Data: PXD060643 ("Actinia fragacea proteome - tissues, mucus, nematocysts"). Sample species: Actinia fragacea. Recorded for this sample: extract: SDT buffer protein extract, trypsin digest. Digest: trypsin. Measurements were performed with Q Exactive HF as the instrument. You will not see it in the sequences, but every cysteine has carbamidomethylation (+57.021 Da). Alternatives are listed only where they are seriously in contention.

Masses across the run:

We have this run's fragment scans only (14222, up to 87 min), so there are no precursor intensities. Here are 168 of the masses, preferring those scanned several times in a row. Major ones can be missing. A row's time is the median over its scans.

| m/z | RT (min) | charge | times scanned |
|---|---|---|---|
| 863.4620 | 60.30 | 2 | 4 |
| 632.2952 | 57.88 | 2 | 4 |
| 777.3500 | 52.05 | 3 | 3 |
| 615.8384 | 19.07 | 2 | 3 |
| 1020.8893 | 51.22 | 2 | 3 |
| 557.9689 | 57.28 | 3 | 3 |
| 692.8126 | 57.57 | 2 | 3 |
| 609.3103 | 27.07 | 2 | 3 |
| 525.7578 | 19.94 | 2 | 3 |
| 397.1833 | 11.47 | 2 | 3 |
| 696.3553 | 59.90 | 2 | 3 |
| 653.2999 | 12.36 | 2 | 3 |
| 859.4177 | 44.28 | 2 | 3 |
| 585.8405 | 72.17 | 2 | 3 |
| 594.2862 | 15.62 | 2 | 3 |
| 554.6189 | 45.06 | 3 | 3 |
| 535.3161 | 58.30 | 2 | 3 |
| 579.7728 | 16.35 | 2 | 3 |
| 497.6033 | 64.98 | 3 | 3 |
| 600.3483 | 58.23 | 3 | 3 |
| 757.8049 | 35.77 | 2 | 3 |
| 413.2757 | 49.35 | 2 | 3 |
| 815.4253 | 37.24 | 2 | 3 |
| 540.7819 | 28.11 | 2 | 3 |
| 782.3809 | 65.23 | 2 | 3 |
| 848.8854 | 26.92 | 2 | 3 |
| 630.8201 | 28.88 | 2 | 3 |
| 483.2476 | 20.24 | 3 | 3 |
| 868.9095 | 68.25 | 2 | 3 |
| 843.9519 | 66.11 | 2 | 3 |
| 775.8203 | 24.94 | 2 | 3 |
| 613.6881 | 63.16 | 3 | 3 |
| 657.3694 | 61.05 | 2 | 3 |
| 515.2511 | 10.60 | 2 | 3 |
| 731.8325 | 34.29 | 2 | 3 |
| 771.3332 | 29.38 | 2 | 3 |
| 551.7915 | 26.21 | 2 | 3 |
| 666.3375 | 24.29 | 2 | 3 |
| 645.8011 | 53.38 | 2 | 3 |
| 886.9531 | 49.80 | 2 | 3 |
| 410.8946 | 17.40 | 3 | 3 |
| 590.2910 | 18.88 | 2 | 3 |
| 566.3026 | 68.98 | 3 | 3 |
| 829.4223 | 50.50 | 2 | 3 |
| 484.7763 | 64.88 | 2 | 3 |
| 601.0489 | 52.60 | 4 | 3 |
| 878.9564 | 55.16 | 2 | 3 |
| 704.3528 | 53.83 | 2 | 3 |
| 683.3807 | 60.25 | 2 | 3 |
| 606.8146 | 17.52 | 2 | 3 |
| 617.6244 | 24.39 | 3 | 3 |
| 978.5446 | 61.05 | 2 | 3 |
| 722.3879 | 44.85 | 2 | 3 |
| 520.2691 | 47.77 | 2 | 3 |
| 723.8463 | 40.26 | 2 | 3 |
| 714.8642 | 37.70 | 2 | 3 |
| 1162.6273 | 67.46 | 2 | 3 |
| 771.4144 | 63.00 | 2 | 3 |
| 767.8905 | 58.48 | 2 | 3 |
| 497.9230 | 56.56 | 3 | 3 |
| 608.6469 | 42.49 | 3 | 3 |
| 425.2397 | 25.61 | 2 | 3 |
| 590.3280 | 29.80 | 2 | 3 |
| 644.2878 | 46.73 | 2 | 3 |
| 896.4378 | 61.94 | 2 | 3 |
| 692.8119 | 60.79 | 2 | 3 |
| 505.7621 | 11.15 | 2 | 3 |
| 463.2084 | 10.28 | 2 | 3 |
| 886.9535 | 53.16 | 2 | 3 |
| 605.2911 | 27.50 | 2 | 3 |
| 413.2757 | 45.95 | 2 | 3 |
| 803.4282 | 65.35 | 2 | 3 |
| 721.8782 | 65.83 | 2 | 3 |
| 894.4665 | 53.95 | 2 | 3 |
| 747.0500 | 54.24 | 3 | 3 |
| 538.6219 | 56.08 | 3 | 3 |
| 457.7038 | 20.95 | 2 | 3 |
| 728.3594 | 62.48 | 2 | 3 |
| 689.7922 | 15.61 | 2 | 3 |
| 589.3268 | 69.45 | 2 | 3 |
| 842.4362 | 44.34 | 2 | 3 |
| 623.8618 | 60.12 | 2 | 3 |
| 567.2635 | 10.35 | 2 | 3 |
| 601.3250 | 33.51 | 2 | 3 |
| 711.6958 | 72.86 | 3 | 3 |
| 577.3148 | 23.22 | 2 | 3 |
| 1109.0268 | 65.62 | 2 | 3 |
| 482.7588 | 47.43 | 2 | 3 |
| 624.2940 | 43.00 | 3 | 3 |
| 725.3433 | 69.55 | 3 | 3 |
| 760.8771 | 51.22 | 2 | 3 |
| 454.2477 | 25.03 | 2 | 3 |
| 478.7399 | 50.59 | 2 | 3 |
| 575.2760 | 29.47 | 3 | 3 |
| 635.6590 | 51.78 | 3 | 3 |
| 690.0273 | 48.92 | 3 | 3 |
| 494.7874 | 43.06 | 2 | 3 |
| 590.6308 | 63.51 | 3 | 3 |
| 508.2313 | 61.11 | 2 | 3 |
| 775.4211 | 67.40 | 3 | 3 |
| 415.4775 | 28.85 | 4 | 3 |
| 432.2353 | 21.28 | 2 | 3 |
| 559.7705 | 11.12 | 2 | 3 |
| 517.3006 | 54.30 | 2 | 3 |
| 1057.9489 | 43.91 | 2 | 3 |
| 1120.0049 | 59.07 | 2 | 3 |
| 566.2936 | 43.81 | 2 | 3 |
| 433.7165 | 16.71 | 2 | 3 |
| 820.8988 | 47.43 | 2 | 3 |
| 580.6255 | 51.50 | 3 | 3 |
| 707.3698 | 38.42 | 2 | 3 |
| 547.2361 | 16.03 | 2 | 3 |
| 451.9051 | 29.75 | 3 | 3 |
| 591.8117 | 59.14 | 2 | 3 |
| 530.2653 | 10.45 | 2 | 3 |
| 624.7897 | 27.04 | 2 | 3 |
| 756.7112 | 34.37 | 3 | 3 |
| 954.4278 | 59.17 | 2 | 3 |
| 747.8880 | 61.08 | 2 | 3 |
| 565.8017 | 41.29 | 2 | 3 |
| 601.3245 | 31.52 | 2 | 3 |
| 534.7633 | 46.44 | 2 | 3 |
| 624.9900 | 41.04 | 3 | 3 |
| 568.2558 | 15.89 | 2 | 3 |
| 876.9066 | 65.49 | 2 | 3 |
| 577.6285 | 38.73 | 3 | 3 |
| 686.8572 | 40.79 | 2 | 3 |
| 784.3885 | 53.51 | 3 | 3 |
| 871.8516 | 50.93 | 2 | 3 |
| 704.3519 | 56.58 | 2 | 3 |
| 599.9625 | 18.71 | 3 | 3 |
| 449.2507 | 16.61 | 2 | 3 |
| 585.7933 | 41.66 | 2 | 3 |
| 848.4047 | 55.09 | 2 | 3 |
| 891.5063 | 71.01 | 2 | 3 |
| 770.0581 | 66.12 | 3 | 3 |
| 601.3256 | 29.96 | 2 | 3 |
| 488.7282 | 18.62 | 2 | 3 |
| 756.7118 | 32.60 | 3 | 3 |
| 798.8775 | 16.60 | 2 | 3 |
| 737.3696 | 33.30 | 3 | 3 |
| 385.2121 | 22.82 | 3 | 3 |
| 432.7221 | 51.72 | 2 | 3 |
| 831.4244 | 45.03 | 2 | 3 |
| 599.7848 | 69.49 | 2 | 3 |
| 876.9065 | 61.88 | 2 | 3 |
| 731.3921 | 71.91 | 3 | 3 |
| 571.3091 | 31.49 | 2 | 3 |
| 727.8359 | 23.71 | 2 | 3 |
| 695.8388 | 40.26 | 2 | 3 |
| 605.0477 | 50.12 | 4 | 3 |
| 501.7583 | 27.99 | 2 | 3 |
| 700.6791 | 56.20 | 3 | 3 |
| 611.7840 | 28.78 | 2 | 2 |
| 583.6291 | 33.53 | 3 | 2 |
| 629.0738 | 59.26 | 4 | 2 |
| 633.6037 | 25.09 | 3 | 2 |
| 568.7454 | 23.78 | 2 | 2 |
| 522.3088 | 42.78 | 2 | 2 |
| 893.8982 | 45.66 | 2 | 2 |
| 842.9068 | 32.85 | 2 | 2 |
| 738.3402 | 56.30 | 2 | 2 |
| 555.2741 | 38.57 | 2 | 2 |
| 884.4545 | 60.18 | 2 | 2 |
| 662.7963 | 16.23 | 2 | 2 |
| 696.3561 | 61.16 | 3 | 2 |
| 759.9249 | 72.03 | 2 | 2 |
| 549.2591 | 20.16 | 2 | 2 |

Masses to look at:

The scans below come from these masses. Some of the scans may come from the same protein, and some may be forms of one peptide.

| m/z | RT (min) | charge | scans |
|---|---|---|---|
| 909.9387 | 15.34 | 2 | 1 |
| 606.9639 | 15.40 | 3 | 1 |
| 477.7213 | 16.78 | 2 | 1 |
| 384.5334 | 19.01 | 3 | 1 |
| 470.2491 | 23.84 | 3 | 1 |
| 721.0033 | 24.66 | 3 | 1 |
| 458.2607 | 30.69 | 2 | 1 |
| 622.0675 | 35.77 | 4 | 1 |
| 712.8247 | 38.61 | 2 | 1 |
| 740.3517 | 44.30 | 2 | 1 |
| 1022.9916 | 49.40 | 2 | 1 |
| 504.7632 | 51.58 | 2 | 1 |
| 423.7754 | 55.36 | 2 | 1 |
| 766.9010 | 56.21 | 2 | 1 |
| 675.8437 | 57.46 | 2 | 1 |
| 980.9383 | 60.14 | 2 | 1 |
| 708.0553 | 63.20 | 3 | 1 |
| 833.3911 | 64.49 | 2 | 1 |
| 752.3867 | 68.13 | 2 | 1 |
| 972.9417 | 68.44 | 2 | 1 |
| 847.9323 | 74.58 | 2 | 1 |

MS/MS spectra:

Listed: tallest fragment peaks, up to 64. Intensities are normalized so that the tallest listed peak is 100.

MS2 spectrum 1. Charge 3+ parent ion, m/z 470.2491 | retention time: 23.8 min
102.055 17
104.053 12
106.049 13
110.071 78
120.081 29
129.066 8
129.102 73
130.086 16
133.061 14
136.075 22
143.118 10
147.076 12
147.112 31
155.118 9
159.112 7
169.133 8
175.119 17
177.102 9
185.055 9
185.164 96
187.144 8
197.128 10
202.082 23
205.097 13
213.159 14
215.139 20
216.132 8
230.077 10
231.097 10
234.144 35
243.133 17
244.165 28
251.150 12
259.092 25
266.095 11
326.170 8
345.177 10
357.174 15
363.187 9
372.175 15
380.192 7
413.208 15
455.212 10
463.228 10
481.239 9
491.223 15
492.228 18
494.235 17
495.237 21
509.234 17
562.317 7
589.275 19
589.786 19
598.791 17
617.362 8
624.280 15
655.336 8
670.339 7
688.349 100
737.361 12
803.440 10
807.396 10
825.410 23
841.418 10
Peak assignments: 147.112 [y1 +K], 234.144 [y2 +S], 363.187 [y3 +E], 492.228 [y4 +E], 688.349 [y6 +PV], 825.410 [y7 +H], 413.208 [y7²⁺], 598.791 [y10²⁺ +EEI], 655.336 [y11²⁺ +I], 213.159 [b2 +VI], 129.102 [y1-H2O], 130.086 [y1-NH3], 216.132 [y2-H2O], 345.177 [y3-H2O], 670.339 [y6-H2O], 807.396 [y7-H2O], 589.786 [y10-H2O²⁺], 185.164 [a2], 169.133 [internal-PV-CO], 197.128 [internal-PV], 215.139 [internal-IE-CO], 231.097 [internal-EE-CO], 243.133 [internal-IE], 251.150 [internal-IH], 259.092 [internal-EE], 326.170 [internal-PVE], 372.175 [internal-IEE], 380.192 [internal-EIH], 455.212 [internal-PVEE], 463.228 [internal-HPVE], 509.234 [internal-EEIH], 102.055 [imm. E], 110.071 [imm. H]
Peptide call: VIEEIHPVEESK, probability 0.99

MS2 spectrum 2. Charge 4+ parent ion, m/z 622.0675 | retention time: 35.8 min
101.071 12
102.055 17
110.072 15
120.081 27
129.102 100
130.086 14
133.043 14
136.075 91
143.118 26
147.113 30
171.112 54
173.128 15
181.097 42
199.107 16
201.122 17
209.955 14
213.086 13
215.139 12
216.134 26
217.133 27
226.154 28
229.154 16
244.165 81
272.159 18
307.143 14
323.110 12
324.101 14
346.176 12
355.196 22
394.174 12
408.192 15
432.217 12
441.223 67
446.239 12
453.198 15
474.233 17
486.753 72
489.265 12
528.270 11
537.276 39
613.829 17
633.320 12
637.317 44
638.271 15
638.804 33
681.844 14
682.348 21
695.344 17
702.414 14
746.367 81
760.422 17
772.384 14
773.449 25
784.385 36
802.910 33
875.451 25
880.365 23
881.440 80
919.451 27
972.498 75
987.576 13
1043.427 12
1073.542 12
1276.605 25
Peak assignments: 147.113 [y1 +K], 244.165 [y2 +P], 637.317 [y5 +TYE], 784.385 [y6 +F], 881.440 [y7 +P], 441.223 [y7²⁺], 216.134 [b2 +SK], 681.844 [b12²⁺], 746.367 [b13²⁺ +E], 802.910 [b14²⁺ +I], 129.102 [y1-H2O], 130.086 [y1-NH3], 226.154 [y2-H2O], 355.196 [y3-H2O], 432.217 [y7-H2O²⁺], 199.107 [b2-NH3], 346.176 [internal-PFT], 453.198 [internal-EPPE], 102.055 [imm. E], 120.081 [imm. F], 136.075 [imm. Y], 682.348 [b12²⁺ isotope]
Peptide call: SKPKEDKPEPPEEIPFTYEPK, probability 0.90

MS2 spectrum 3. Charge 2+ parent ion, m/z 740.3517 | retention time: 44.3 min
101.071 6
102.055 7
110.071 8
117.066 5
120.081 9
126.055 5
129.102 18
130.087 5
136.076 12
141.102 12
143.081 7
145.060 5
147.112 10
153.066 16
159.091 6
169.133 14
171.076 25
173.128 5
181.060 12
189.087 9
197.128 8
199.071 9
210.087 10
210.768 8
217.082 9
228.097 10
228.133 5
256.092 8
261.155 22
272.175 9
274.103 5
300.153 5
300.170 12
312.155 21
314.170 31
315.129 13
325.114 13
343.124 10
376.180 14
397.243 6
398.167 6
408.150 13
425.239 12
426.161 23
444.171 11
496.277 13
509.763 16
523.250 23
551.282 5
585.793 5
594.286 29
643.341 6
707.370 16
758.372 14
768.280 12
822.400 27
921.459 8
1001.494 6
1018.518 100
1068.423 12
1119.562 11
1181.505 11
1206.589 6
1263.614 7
Peak assignments: 147.112 [y1 +K], 261.155 [y2 +N], 376.180 [y3 +D], 523.250 [y4 +F], 594.286 [y5 +A], 707.370 [y6 +I], 822.400 [y7 +D], 921.459 [y8 +V], 1018.518 [y9 +P], 509.763 [y9²⁺], 1119.562 [y10 +T], 1206.589 [y11 +S], 1263.614 [y12 +G], 217.082 [b2 +ES], 274.103 [b3 +G], 129.102 [y1-H2O], 130.087 [y1-NH3], 1001.494 [y9-NH3], 551.282 [y10-H2O²⁺], 199.071 [b2-H2O], 256.092 [b3-H2O], 343.124 [b4-H2O], 444.171 [b5-H2O], 102.055 [a1], 189.087 [a2], 117.066 [internal-SG-CO], 145.060 [internal-SG], 169.133 [internal-PV-CO], 197.128 [internal-PV], 300.153 [internal-DIA], 312.155 [internal-PVD], 425.239 [internal-PVDI], 496.277 [internal-PVDIA], 643.341 [internal-PVDIAF], 120.081 [imm. F]
Peptide call: ESGSTPVDIAFDNK, probability 0.99

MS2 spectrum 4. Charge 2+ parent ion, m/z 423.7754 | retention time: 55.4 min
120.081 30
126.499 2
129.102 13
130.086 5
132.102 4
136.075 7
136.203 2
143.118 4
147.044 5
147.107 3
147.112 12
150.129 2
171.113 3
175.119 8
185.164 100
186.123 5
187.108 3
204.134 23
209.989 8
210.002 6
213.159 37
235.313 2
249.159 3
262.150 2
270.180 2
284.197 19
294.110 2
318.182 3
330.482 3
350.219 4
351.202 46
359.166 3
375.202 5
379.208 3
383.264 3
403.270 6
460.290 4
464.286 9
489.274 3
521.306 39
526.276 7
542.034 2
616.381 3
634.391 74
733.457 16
Peak assignments: 147.112 [y1 +K], 204.134 [y2 +G], 351.202 [y3 +F], 464.286 [y4 +L], 521.306 [y5 +G], 634.391 [y6 +I], 733.457 [y7 +V], 213.159 [b2 +IV], 383.264 [b4 +IG], 129.102 [y1-H2O], 130.086 [y1-NH3], 186.123 [y2-H2O], 187.108 [y2-NH3], 185.164 [a2], 143.118 [internal-IG-CO], 171.113 [internal-IG], 270.180 [internal-VIG], 284.197 [internal-IGL], 318.182 [internal-GLF], 375.202 [internal-GLFG], 120.081 [imm. F]
Peptide call: IVIGLFGK, probability 0.99

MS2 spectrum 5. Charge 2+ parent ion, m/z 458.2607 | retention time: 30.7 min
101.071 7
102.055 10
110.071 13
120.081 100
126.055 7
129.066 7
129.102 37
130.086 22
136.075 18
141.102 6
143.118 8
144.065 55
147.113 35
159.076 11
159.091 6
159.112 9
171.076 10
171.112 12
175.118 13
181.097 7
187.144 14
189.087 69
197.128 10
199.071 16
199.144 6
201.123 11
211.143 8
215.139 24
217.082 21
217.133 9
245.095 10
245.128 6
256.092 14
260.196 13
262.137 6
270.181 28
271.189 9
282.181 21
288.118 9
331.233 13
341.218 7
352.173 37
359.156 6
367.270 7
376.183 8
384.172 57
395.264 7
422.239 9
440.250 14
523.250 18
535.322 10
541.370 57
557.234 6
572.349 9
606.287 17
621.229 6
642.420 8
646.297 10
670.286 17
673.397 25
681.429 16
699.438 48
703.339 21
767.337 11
Peak assignments: 147.113 [y1 +K], 260.196 [y2 +I], 331.233 [y3 +A], 541.370 [y5 +PL], 271.189 [y5²⁺], 642.420 [y6 +T], 699.438 [y7 +G], 217.082 [b2 +DT], 129.102 [y1-H2O], 130.086 [y1-NH3], 681.429 [y7-H2O], 341.218 [y7-H2O²⁺], 199.071 [b2-H2O], 256.092 [b3-H2O], 189.087 [a2], 282.181 [internal-PLA], 395.264 [internal-PLAI]
Peptide call: DTGTPLAIK, probability 0.99
Likely also present: FPM[Oxidation]FNDK, charge 2, m/z 457.71; its peaks: 245.128 [b2], 262.137 [y2], 376.183 [y3], 523.250 [y4], 670.286 [y5], 767.337 [y6]

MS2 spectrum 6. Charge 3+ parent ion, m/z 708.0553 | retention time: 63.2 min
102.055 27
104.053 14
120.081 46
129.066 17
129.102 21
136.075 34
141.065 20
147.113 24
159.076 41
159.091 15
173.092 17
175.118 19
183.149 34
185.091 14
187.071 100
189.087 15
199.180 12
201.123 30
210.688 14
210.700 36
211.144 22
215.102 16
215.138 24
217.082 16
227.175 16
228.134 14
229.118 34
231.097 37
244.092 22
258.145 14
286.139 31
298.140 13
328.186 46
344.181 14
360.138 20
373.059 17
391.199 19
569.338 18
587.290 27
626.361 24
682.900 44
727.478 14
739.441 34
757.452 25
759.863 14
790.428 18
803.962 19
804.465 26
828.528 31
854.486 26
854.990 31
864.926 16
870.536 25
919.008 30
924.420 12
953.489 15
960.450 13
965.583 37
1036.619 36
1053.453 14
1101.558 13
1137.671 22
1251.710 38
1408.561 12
Peak assignments: 175.118 [y1 +R], 727.478 [y6], 828.528 [y7 +T], 965.583 [y8 +H], 1036.619 [y9 +A], 1137.671 [y10 +T], 569.338 [y10²⁺], 1251.710 [y11 +N], 626.361 [y11²⁺], 682.900 [y12²⁺ +I], 739.441 [y13²⁺ +L], 803.962 [y14²⁺ +E], 854.486 [y15²⁺ +T], 919.008 [y16²⁺ +E], 187.071 [b2 +GE], 286.139 [b3 +V], 159.076 [a2], 258.145 [a3], 344.181 [internal-TEL], 360.138 [internal-ETE], 102.055 [imm. E], 804.465 [y14²⁺ isotope], 854.990 [y15²⁺ isotope]
Peptide call: GEVETELINTAHTNVLLLR, probability 0.99

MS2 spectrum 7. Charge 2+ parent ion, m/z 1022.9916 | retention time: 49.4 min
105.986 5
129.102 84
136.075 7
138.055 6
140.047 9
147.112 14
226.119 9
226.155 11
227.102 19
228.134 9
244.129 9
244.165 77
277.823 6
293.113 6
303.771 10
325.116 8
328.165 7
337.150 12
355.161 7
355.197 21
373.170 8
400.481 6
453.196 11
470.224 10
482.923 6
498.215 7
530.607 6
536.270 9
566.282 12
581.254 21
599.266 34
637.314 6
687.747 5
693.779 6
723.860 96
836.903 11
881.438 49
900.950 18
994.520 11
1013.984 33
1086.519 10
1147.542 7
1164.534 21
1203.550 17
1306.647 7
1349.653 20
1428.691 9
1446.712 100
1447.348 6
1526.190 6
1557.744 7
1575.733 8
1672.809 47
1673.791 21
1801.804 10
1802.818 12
Relative to scan 2, the neutral mass is about 440.27 Da lighter. Shared peaks include scan 2's y1, y2, y5 and y7.
Peak assignments: 147.112 [y1 +K], 244.165 [y2 +P], 536.270 [y4 +YE], 637.314 [y5 +T], 881.438 [y7 +PF], 994.520 [y8 +I], 1349.653 [y11 +PEE], 1446.712 [y12 +P], 723.860 [y12²⁺], 1672.809 [y14 +PE], 900.950 [y15²⁺ +K], 373.170 [b3 +EDK], 470.224 [b4 +P], 599.266 [b5 +E], 1164.534 [b10], 1801.804 [b15], 129.102 [y1-H2O], 226.155 [y2-H2O], 355.197 [y3-H2O], 1428.691 [y12-H2O], 1557.744 [y13-H2O], 355.161 [b3-H2O], 453.196 [b4-NH3], 581.254 [b5-H2O], 1013.984 [precursor-H2O²⁺], 227.102 [internal-PE], 244.129 [internal-DK], 293.113 [internal-YE], 566.282 [internal-PPEEI], 136.075 [imm. Y], 1802.818 [b15 isotope]
Peptide call: EDKPEPPEEIPFTYEPK, probability 0.99

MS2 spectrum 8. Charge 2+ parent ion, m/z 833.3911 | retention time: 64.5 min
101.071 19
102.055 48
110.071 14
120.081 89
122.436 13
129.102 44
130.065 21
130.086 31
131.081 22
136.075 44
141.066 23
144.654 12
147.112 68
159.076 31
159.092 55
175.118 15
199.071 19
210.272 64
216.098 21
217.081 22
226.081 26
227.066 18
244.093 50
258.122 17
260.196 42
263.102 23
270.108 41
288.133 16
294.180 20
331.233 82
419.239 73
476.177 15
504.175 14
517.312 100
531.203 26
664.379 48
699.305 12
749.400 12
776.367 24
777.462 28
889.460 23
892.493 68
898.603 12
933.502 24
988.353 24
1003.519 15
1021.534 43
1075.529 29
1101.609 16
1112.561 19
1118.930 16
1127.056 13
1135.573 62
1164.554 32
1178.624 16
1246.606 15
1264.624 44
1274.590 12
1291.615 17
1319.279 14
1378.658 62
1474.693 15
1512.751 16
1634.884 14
Peak assignments: 147.112 [y1 +K], 260.196 [y2 +L], 331.233 [y3 +A], 517.312 [y4 +W], 664.379 [y5 +F], 777.462 [y6 +L], 892.493 [y7 +D], 1021.534 [y8 +E], 1135.573 [y9 +N], 1264.624 [y10 +E], 1378.658 [y11 +N], 159.076 [b2 +AS], 531.203 [b5 +ENE], 129.102 [y1-H2O], 130.086 [y1-NH3], 1003.519 [y8-H2O], 1246.606 [y10-H2O], 141.066 [b2-H2O], 270.108 [b3-H2O], 131.081 [a2], 199.071 [internal-SE-H2O], 216.098 [internal-EN-CO], 217.081 [internal-SE], 226.081 [internal-EN-H2O], 244.093 [internal-EN], 258.122 [internal-WA], 102.055 [imm. E], 120.081 [imm. F], 159.092 [imm. W]
Peptide call: ASENENEDLFWALK, probability 0.99

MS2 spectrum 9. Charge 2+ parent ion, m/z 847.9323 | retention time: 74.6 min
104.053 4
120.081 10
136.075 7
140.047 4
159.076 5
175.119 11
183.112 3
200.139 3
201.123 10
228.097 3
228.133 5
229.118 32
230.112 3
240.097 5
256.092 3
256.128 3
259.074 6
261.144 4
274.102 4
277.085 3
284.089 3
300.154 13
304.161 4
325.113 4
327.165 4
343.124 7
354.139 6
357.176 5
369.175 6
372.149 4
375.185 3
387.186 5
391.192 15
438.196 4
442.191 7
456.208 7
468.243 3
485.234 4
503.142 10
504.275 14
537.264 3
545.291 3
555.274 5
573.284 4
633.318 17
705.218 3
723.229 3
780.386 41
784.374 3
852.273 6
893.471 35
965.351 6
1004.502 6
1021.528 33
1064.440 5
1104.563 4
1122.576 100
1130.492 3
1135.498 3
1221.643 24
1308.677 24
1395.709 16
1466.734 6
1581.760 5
Peak assignments: 175.119 [y1 +R], 304.161 [y2 +E], 391.192 [y3 +S], 504.275 [y4 +L], 633.318 [y5 +E], 780.386 [y6 +F], 893.471 [y7 +L], 1021.528 [y8 +Q], 1122.576 [y9 +T], 1221.643 [y10 +V], 1308.677 [y11 +S], 1395.709 [y12 +S], 1466.734 [y13 +A], 1581.760 [y14 +D], 229.118 [b2 +LD], 300.154 [b3 +A], 387.186 [b4 +S], 573.284 [b6 +SV], 1004.502 [y8-NH3], 1104.563 [y9-H2O], 369.175 [b4-H2O], 456.208 [b5-H2O], 555.274 [b6-H2O], 784.374 [b8-H2O], 201.123 [a2], 545.291 [a6], 159.076 [internal-AS], 230.112 [internal-TQ], 256.092 [internal-DAS-H2O], 274.102 [internal-DAS], 375.185 [internal-SSVT], 120.081 [imm. F]
Peptide call: LDASSVTQLFELSER, probability 0.99

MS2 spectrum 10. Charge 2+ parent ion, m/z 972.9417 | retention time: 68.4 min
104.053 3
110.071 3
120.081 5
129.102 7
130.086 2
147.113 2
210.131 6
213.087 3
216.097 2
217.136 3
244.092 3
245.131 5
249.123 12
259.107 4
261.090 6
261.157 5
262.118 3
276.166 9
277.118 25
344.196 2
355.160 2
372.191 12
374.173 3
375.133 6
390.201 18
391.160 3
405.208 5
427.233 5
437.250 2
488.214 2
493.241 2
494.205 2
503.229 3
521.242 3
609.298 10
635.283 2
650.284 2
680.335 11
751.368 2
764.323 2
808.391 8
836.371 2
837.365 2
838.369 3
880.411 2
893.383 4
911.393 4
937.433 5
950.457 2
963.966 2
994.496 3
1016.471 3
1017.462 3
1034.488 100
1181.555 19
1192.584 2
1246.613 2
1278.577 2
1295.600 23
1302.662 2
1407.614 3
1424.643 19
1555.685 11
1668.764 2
Peak assignments: 276.166 [y2 +TR], 405.208 [y3 +E], 609.298 [y5 +GF], 680.335 [y6 +A], 808.391 [y7 +Q], 937.433 [y8 +E], 1034.488 [y9 +P], 1181.555 [y10 +F], 1295.600 [y11 +N], 1424.643 [y12 +E], 1555.685 [y13 +M], 1668.764 [y14 +L], 277.118 [b2 +EF], 390.201 [b3 +L], 521.242 [b4 +M], 650.284 [b5 +E], 764.323 [b6 +N], 911.393 [b7 +F], 1016.471 [y9-H2O], 1017.462 [y9-NH3], 1278.577 [y11-NH3], 1407.614 [y12-NH3], 259.107 [b2-H2O], 372.191 [b3-H2O], 503.229 [b4-H2O], 893.383 [b7-H2O], 249.123 [a2], 216.097 [internal-EN-CO], 217.136 [internal-LM-CO], 244.092 [internal-EN], 245.131 [internal-LM], 261.090 [internal-ME], 261.157 [internal-FL], 262.118 [internal-NF], 355.160 [internal-PEQ], 374.173 [internal-LME], 375.133 [internal-MEN], 391.160 [internal-ENF], 488.214 [internal-LMEN], 104.053 [imm. M], 120.081 [imm. F]
Peptide call: EFLMENFPEQAGFETR, probability 0.99

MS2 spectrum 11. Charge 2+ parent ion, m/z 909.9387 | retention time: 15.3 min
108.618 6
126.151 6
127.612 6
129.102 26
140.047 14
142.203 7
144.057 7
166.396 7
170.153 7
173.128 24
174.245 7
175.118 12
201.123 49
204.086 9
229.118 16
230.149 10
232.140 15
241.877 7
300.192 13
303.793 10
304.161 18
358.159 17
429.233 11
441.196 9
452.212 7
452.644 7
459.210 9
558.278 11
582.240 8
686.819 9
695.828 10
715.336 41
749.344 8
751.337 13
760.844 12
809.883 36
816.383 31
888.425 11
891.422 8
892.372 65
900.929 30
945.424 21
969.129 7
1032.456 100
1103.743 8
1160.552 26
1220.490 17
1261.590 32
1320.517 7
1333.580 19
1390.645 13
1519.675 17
Peak assignments: 175.118 [y1 +R], 304.161 [y2 +E], 715.336 [y6], 816.383 [y7 +T], 945.424 [y8 +E], 1032.456 [y9 +S], 1160.552 [y10 +K], 1261.590 [y11 +T], 1390.645 [y12 +E], 695.828 [y12²⁺], 1519.675 [y13 +E], 809.883 [y14²⁺ +V], 201.123 [b2 +TV], 300.192 [b3 +V], 429.233 [b4 +E], 558.278 [b5 +E], 686.819 [y12-H2O²⁺], 751.337 [y13-H2O²⁺], 173.128 [a2], 900.929 [precursor-H2O²⁺], 229.118 [internal-VE], 230.149 [internal-TK], 358.159 [internal-VEE], 459.210 [internal-VEET]
Peptide call: TVVEETKSETPQGEER, probability 0.99

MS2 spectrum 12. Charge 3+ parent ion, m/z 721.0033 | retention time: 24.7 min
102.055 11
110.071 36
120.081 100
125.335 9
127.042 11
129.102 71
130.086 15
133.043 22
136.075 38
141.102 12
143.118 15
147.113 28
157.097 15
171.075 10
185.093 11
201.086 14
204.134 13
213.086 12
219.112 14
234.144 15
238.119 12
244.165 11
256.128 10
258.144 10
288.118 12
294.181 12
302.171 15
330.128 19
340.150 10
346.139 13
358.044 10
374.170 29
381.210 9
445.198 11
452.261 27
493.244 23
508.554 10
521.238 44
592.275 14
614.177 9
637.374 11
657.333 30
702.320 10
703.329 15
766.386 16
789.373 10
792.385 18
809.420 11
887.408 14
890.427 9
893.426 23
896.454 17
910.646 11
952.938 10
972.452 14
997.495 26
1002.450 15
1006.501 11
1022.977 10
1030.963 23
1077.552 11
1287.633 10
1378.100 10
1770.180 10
Peak assignments: 147.113 [y1 +K], 452.261 [y4 +PAH], 637.374 [y6 +GK], 809.420 [y8 +GD], 896.454 [y9 +S], 997.495 [y10 +T], 887.408 [y16²⁺], 1002.450 [y18²⁺ +TE], 1030.963 [y19²⁺ +G], 157.097 [b2 +VG], 258.144 [b3 +T], 130.086 [y1-NH3], 792.385 [y8-NH3], 129.102 [a2], 288.118 [internal-GTE], 102.055 [imm. E], 110.071 [imm. H], 120.081 [imm. F]
Peptide call: VGTESFEHEFTSGDGKPAHK isolated at M+1, probability 0.99

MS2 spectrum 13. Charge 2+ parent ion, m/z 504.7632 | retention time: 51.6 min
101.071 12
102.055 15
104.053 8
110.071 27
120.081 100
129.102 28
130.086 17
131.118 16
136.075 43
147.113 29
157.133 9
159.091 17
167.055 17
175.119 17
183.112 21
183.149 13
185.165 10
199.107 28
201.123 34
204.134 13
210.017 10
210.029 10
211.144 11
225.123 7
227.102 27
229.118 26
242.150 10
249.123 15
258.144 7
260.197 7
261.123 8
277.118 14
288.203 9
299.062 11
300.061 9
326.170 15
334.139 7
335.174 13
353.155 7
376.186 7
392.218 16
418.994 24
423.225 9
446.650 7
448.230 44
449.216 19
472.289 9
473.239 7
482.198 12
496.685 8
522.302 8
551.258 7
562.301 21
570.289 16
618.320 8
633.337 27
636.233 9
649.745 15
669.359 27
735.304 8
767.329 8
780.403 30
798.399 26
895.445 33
Peak assignments: 147.113 [y1 +K], 204.134 [y2 +G], 335.174 [y3 +M], 449.216 [y4 +N], 562.301 [y5 +L], 633.337 [y6 +A], 780.403 [y7 +F], 229.118 [b2 +LD], 376.186 [b3 +F], 129.102 [y1-H2O], 130.086 [y1-NH3], 201.123 [a2], 334.139 [internal-DFA], 104.053 [imm. M], 120.081 [imm. F]
Peptide call: LDFALNMGK, probability 0.99

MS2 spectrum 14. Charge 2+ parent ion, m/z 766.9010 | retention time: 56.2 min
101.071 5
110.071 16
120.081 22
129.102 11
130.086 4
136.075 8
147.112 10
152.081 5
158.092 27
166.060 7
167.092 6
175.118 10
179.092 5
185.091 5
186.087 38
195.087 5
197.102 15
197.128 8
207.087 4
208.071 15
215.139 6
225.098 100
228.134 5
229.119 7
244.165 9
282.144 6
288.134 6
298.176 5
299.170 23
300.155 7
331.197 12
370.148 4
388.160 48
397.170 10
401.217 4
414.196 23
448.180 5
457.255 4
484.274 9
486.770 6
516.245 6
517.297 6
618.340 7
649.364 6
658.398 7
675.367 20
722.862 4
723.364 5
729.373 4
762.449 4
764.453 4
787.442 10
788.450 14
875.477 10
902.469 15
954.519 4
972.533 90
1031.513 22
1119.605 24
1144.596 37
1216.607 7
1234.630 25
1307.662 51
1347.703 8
Peak assignments: 147.112 [y1 +K], 244.165 [y2 +P], 331.197 [y3 +S], 517.297 [y5 +SV], 618.340 [y6 +T], 675.367 [y7 +G], 788.450 [y8 +I], 875.477 [y9 +S], 972.533 [y10 +P], 486.770 [y10²⁺], 1119.605 [y11 +F], 1234.630 [y12 +D], 1347.703 [y13 +L], 186.087 [b2 +NA], 299.170 [b3 +L], 414.196 [b4 +D], 129.102 [y1-H2O], 130.086 [y1-NH3], 954.519 [y10-H2O], 1216.607 [y12-H2O], 282.144 [b3-NH3], 397.170 [b4-NH3], 158.092 [a2], 185.091 [internal-PS], 229.119 [internal-LD], 298.176 [internal-PSI], 300.155 [internal-ALD], 120.081 [imm. F]
Peptide call: NALDFPSIGTSVSPK, probability 0.99

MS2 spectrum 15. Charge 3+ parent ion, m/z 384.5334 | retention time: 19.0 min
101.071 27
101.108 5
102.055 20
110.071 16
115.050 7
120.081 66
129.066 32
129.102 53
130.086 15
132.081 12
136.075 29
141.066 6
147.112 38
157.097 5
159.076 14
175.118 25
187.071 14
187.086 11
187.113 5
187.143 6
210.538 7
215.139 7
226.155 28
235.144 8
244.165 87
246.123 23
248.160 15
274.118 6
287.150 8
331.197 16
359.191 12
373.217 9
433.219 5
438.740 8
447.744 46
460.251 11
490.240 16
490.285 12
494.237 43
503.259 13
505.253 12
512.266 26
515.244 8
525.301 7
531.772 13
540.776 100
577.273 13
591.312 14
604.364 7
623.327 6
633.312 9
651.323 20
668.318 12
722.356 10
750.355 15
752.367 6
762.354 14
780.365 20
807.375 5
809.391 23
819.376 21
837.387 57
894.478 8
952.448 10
Peak assignments: 147.112 [y1 +K], 244.165 [y2 +P], 331.197 [y3 +S], 591.312 [y5 +PY], 894.478 [y7 +FR], 447.744 [y7²⁺], 512.266 [y8²⁺ +E], 540.776 [y9²⁺ +G], 129.066 [b2 +AG], 129.102 [y1-H2O], 130.086 [y1-NH3], 226.155 [y2-H2O], 157.097 [y3-H2O²⁺], 438.740 [y7-H2O²⁺], 503.259 [y8-H2O²⁺], 531.772 [y9-H2O²⁺], 494.237 [b9-H2O²⁺], 101.071 [a2], 159.076 [internal-GE-CO], 187.071 [internal-GE], 433.219 [internal-EFR], 490.240 [internal-GEFR], 101.108 [imm. K], 102.055 [imm. E], 120.081 [imm. F], 136.075 [imm. Y]
Peptide call: AGEFRPYSPK, probability 0.99

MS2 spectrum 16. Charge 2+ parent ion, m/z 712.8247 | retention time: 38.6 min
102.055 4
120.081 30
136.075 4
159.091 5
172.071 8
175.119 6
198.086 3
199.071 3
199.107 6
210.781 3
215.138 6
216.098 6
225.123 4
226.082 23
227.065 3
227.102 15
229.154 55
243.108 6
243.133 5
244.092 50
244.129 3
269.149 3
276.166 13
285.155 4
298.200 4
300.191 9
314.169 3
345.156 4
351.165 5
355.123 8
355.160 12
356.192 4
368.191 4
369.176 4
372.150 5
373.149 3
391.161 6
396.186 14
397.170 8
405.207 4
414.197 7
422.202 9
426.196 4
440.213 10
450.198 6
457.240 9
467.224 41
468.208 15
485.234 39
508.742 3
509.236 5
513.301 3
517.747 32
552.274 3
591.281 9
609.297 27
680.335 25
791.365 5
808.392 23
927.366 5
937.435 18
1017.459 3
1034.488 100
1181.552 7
Relative to scan 10, the neutral mass is about 520.23 Da lighter. Shared peaks include that scan's y2, y3, y5, y6, y7, y8, y9 and y10. Moved by the same mass: that scan's b6 to 244.092 (b2 here), b7 to 391.161 (b3 here).
Peak assignments: 175.119 [y1 +R], 276.166 [y2 +T], 405.207 [y3 +E], 552.274 [y4 +F], 609.297 [y5 +G], 680.335 [y6 +A], 808.392 [y7 +Q], 937.435 [y8 +E], 1034.488 [y9 +P], 517.747 [y9²⁺], 1181.552 [y10 +F], 591.281 [y10²⁺], 244.092 [b2 +EN], 391.161 [b3 +F], 791.365 [y7-NH3], 396.186 [y7-NH3²⁺], 1017.459 [y9-NH3], 508.742 [y9-H2O²⁺], 509.236 [y9-NH3²⁺], 226.082 [b2-H2O], 227.065 [b2-NH3], 373.149 [b3-H2O], 102.055 [a1], 216.098 [a2], 199.107 [internal-PE-CO], 227.102 [internal-PE], 355.160 [internal-PEQ], 426.196 [internal-PEQA], 120.081 [imm. F]
Peptide call: ENFPEQAGFETR, probability 0.99

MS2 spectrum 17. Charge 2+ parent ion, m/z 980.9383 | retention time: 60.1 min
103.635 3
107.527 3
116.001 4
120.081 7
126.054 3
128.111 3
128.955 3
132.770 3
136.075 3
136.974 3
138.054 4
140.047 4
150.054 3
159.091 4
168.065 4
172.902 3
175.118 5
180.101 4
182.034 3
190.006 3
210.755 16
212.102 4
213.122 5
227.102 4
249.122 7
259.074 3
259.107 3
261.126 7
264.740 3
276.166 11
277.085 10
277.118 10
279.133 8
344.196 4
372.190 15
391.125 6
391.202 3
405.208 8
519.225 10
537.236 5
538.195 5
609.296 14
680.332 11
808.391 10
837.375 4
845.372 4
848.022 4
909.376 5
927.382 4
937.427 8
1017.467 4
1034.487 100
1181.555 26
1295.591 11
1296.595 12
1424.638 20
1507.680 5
Relative to scan 10, the neutral mass is about 15.99 Da heavier. Recurring here: scan 10's y5, y6, y7, y8, y9, y10, y11 and y12. Moved by the same mass: that scan's b4 to 537.236, b7 to 927.382.
Peak assignments: 175.118 [y1 +R], 276.166 [y2 +T], 405.208 [y3 +E], 609.296 [y5 +GF], 680.332 [y6 +A], 808.391 [y7 +Q], 937.427 [y8 +E], 1034.487 [y9 +P], 1181.555 [y10 +F], 1295.591 [y11 +N], 1424.638 [y12 +E], 277.118 [b2 +EF], 537.236 [b4 +LM[Oxidation]], 927.382 [b7 +ENF], 1017.467 [y9-NH3], 1507.680 [y13-CH4SO], 259.107 [b2-H2O], 372.190 [b3-H2O], 519.225 [b4-H2O], 909.376 [b7-H2O], 249.122 [a2], 227.102 [internal-PE], 259.074 [internal-M[Oxidation]E-H2O], 261.126 [internal-LM[Oxidation]], 277.085 [internal-M[Oxidation]E], 391.125 [internal-M[Oxidation]EN], 538.195 [internal-M[Oxidation]ENF], 120.081 [imm. F], 1296.595 [y11 isotope]
Peptide call: EFLM[Oxidation]ENFPEQAGFETR, probability 0.99

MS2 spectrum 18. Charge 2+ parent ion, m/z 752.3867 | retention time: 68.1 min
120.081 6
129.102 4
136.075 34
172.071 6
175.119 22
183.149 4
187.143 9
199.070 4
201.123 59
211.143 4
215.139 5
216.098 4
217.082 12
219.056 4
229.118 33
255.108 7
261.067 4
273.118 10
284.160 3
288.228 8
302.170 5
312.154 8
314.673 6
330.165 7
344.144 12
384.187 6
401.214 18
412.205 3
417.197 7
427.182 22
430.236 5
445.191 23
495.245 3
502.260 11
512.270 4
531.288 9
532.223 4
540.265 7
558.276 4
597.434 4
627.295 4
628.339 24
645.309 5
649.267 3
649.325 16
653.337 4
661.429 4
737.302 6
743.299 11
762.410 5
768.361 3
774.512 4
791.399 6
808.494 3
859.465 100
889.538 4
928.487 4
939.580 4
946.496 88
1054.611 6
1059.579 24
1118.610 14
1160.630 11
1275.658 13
Peak assignments: 175.119 [y1 +R], 401.214 [y3 +PE], 502.260 [y4 +T], 649.325 [y5 +F], 762.410 [y6 +I], 859.465 [y7 +P], 430.236 [y7²⁺], 946.496 [y8 +S], 1059.579 [y9 +L], 1160.630 [y10 +T], 1275.658 [y11 +D], 229.118 [b2 +DL], 344.144 [b3 +D], 445.191 [b4 +T], 558.276 [b5 +L], 645.309 [b6 +S], 384.187 [y3-NH3], 928.487 [y8-H2O], 427.182 [b4-H2O], 540.265 [b5-H2O], 627.295 [b6-H2O], 201.123 [a2], 417.197 [a4], 183.149 [internal-PI-CO], 187.143 [internal-TL-CO], 199.070 [internal-DT-H2O], 211.143 [internal-PI], 215.139 [internal-TL], 217.082 [internal-DT], 284.160 [internal-TLS-H2O], 302.170 [internal-TLS], 312.154 [internal-LDT-H2O], 330.165 [internal-LDT], 120.081 [imm. F]
Peptide call: DLDTLSPIFTPER, probability 0.99

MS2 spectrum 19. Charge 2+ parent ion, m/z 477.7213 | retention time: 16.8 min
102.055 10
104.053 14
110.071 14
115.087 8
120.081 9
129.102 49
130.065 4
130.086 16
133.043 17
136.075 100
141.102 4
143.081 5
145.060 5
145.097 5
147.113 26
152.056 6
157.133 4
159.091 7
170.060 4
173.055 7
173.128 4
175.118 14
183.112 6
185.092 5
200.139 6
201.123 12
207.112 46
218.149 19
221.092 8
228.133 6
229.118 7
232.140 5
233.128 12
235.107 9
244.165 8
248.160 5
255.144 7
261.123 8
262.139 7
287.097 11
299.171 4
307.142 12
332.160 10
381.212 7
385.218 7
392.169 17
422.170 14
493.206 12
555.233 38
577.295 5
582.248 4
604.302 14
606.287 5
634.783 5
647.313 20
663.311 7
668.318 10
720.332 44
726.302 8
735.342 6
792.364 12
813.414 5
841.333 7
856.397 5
Peak assignments: 147.113 [y1 +K], 262.139 [y2 +D], 422.170 [y3 +C], 493.206 [y4 +A], 606.287 [y5 +L], 663.311 [y6 +G], 332.160 [y6²⁺], 720.332 [y7 +G], 235.107 [b2 +AY], 129.102 [y1-H2O], 130.086 [y1-NH3], 207.112 [a2], 228.133 [internal-GGL], 299.171 [internal-GGLA], 133.043 [imm. C(cam)], 136.075 [imm. Y]
Peptide call: AYGGLACDK, probability 0.99

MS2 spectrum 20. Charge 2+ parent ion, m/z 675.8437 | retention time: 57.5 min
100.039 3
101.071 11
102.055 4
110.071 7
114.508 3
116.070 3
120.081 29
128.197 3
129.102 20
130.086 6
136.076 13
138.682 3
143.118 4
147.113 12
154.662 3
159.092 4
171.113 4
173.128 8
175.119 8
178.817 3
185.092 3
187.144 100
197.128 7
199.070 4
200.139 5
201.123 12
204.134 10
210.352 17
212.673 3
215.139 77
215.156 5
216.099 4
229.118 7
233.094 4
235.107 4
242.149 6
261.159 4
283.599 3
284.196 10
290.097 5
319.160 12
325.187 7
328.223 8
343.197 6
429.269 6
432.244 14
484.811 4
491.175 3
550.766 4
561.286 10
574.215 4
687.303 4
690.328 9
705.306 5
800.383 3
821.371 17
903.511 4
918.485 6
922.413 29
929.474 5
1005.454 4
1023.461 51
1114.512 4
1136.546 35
Peak assignments: 147.113 [y1 +K], 204.134 [y2 +G], 319.160 [y3 +D], 432.244 [y4 +L], 561.286 [y5 +E], 690.328 [y6 +E], 821.371 [y7 +M], 922.413 [y8 +T], 1023.461 [y9 +T], 1136.546 [y10 +I], 215.139 [b2 +TL], 328.223 [b3 +I], 429.269 [b4 +T], 129.102 [y1-H2O], 130.086 [y1-NH3], 1005.454 [y9-H2O], 197.128 [b2-H2O], 187.144 [a2], 201.123 [internal-LD-CO], 229.118 [internal-LD], 233.094 [internal-TM], 491.175 [internal-TMEE], 102.055 [imm. E]
Peptide call: TLITTMEELDGK, probability 0.99

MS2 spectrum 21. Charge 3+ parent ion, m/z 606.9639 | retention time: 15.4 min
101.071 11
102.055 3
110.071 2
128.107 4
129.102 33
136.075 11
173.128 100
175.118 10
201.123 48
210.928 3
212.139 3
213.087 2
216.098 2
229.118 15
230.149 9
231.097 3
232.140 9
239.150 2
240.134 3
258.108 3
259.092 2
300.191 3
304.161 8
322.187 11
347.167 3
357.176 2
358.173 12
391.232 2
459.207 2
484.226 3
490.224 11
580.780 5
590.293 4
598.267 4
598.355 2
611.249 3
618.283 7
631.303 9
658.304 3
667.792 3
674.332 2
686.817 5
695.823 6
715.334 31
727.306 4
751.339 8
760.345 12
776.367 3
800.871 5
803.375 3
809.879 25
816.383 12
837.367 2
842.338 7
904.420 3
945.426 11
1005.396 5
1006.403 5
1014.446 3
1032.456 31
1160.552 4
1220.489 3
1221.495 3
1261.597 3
Same neutral mass as scan 11, in a different charge state and at about the same time. Recurring here: scan 11's y6, y7, y8, y9, y10, y11, y12²⁺ and y14²⁺.
Peak assignments: 175.118 [y1 +R], 304.161 [y2 +E], 490.224 [y4 +GE], 618.283 [y5 +Q], 715.334 [y6 +P], 358.173 [y6²⁺], 816.383 [y7 +T], 945.426 [y8 +E], 1032.456 [y9 +S], 1160.552 [y10 +K], 580.780 [y10²⁺], 1261.597 [y11 +T], 631.303 [y11²⁺], 695.823 [y12²⁺ +E], 760.345 [y13²⁺ +E], 809.879 [y14²⁺ +V], 201.123 [b2 +TV], 300.191 [b3 +V], 1014.446 [y9-H2O], 686.817 [y12-H2O²⁺], 751.339 [y13-H2O²⁺], 800.871 [y14-H2O²⁺], 173.128 [a2], 212.139 [internal-TK-H2O], 213.087 [internal-ET-H2O], 229.118 [internal-VE], 230.149 [internal-TK], 231.097 [internal-ET], 259.092 [internal-EE], 459.207 [internal-VEET], 101.071 [imm. Q], 102.055 [imm. E]
Peptide call: TVVEETKSETPQGEER, probability 0.99

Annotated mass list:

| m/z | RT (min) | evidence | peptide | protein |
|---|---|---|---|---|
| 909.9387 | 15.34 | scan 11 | TVVEETKSETPQGEER | Glutamic acid-rich protein-like (A0A6P8HPD5) |
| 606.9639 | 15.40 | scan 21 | TVVEETKSETPQGEER | Glutamic acid-rich protein-like (A0A6P8HPD5) |
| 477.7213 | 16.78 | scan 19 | AYGGLACDK | Uncharacterized protein LOC116298900 (A0A6P8I7V3) |
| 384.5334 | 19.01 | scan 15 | AGEFRPYSPK | IgLON family member 5-like (A0A6P8H8H7) |
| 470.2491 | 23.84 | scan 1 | VIEEIHPVEESK | Glutamic acid-rich protein-like (A0A6P8HPD5) |
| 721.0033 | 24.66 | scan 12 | VGTESFEHEFTSGDGKPAHK isolated at M+1 | Beta-ureidopropionase (A0A6P8HIQ9) |
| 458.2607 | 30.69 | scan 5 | DTGTPLAIK | Uncharacterized protein LOC116298900 (A0A6P8I7V3) |
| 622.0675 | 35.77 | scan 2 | SKPKEDKPEPPEEIPFTYEPK | Glutamic acid-rich protein-like (A0A6P8HPD5) |
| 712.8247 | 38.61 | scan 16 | ENFPEQAGFETR | Glutamic acid-rich protein-like (A0A6P8HPD5) |
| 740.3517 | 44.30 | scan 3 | ESGSTPVDIAFDNK | IgLON family member 5-like (A0A6P8H8H7) |
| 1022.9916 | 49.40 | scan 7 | EDKPEPPEEIPFTYEPK | Glutamic acid-rich protein-like (A0A6P8HPD5) |
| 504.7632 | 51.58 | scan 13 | LDFALNMGK | Pyruvate kinase (A0A6P8I9C5) |
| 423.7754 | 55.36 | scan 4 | IVIGLFGK | Peptidyl-prolyl cis-trans isomerase (A0A6P8H1B5) |
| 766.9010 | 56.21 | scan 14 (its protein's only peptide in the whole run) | NALDFPSIGTSVSPK | Vigilin-like (A0A6P8HFY0) (rests on one peptide) |
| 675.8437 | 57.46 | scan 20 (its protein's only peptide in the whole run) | TLITTMEELDGK | Biogenesis of lysosome-related organelles complex 1 subunit 2-like (A0A6P8I9C3) (rests on one peptide) |
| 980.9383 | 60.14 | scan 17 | EFLM[Oxidation]ENFPEQAGFETR | Glutamic acid-rich protein-like (A0A6P8HPD5) |
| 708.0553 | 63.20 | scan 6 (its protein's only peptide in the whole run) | GEVETELINTAHTNVLLLR | Leucine zipper transcription factor-like protein 1 (A0A6P8IBW7) (rests on one peptide) |
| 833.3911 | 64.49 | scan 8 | ASENENEDLFWALK | Uncharacterized protein LOC116298900 (A0A6P8I7V3) |
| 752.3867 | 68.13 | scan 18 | DLDTLSPIFTPER | TOM1-like protein 2 isoform X1 (A0A6P8IXP1) |
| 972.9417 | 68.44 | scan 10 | EFLMENFPEQAGFETR | Glutamic acid-rich protein-like (A0A6P8HPD5) |
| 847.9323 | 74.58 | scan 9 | LDASSVTQLFELSER | Proteasome subunit alpha type (A0A6P8HSN0) |

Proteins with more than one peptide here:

- Scans 1, 2, 7, 10, 11, 16, 17 and 21: 6 peptides of Glutamic acid-rich protein-like (LOC116293607, A0A6P8HPD5, Actinia tenebrosa). These scans cover residues 182-197, 262-277, 415-426 and 442-462 of its 693 residues.
- Scans 3 and 15: 2 peptides of IgLON family member 5-like (LOC116289939, A0A6P8H8H7, Actinia tenebrosa). These scans cover residues 33-42 and 48-61 of its 278 residues.
- Scans 5, 8 and 19: 3 peptides of Uncharacterized protein LOC116298900 (LOC116298900, A0A6P8I7V3, Actinia tenebrosa). These scans cover residues 92-100, 181-189 and 206-219 of its 490 residues.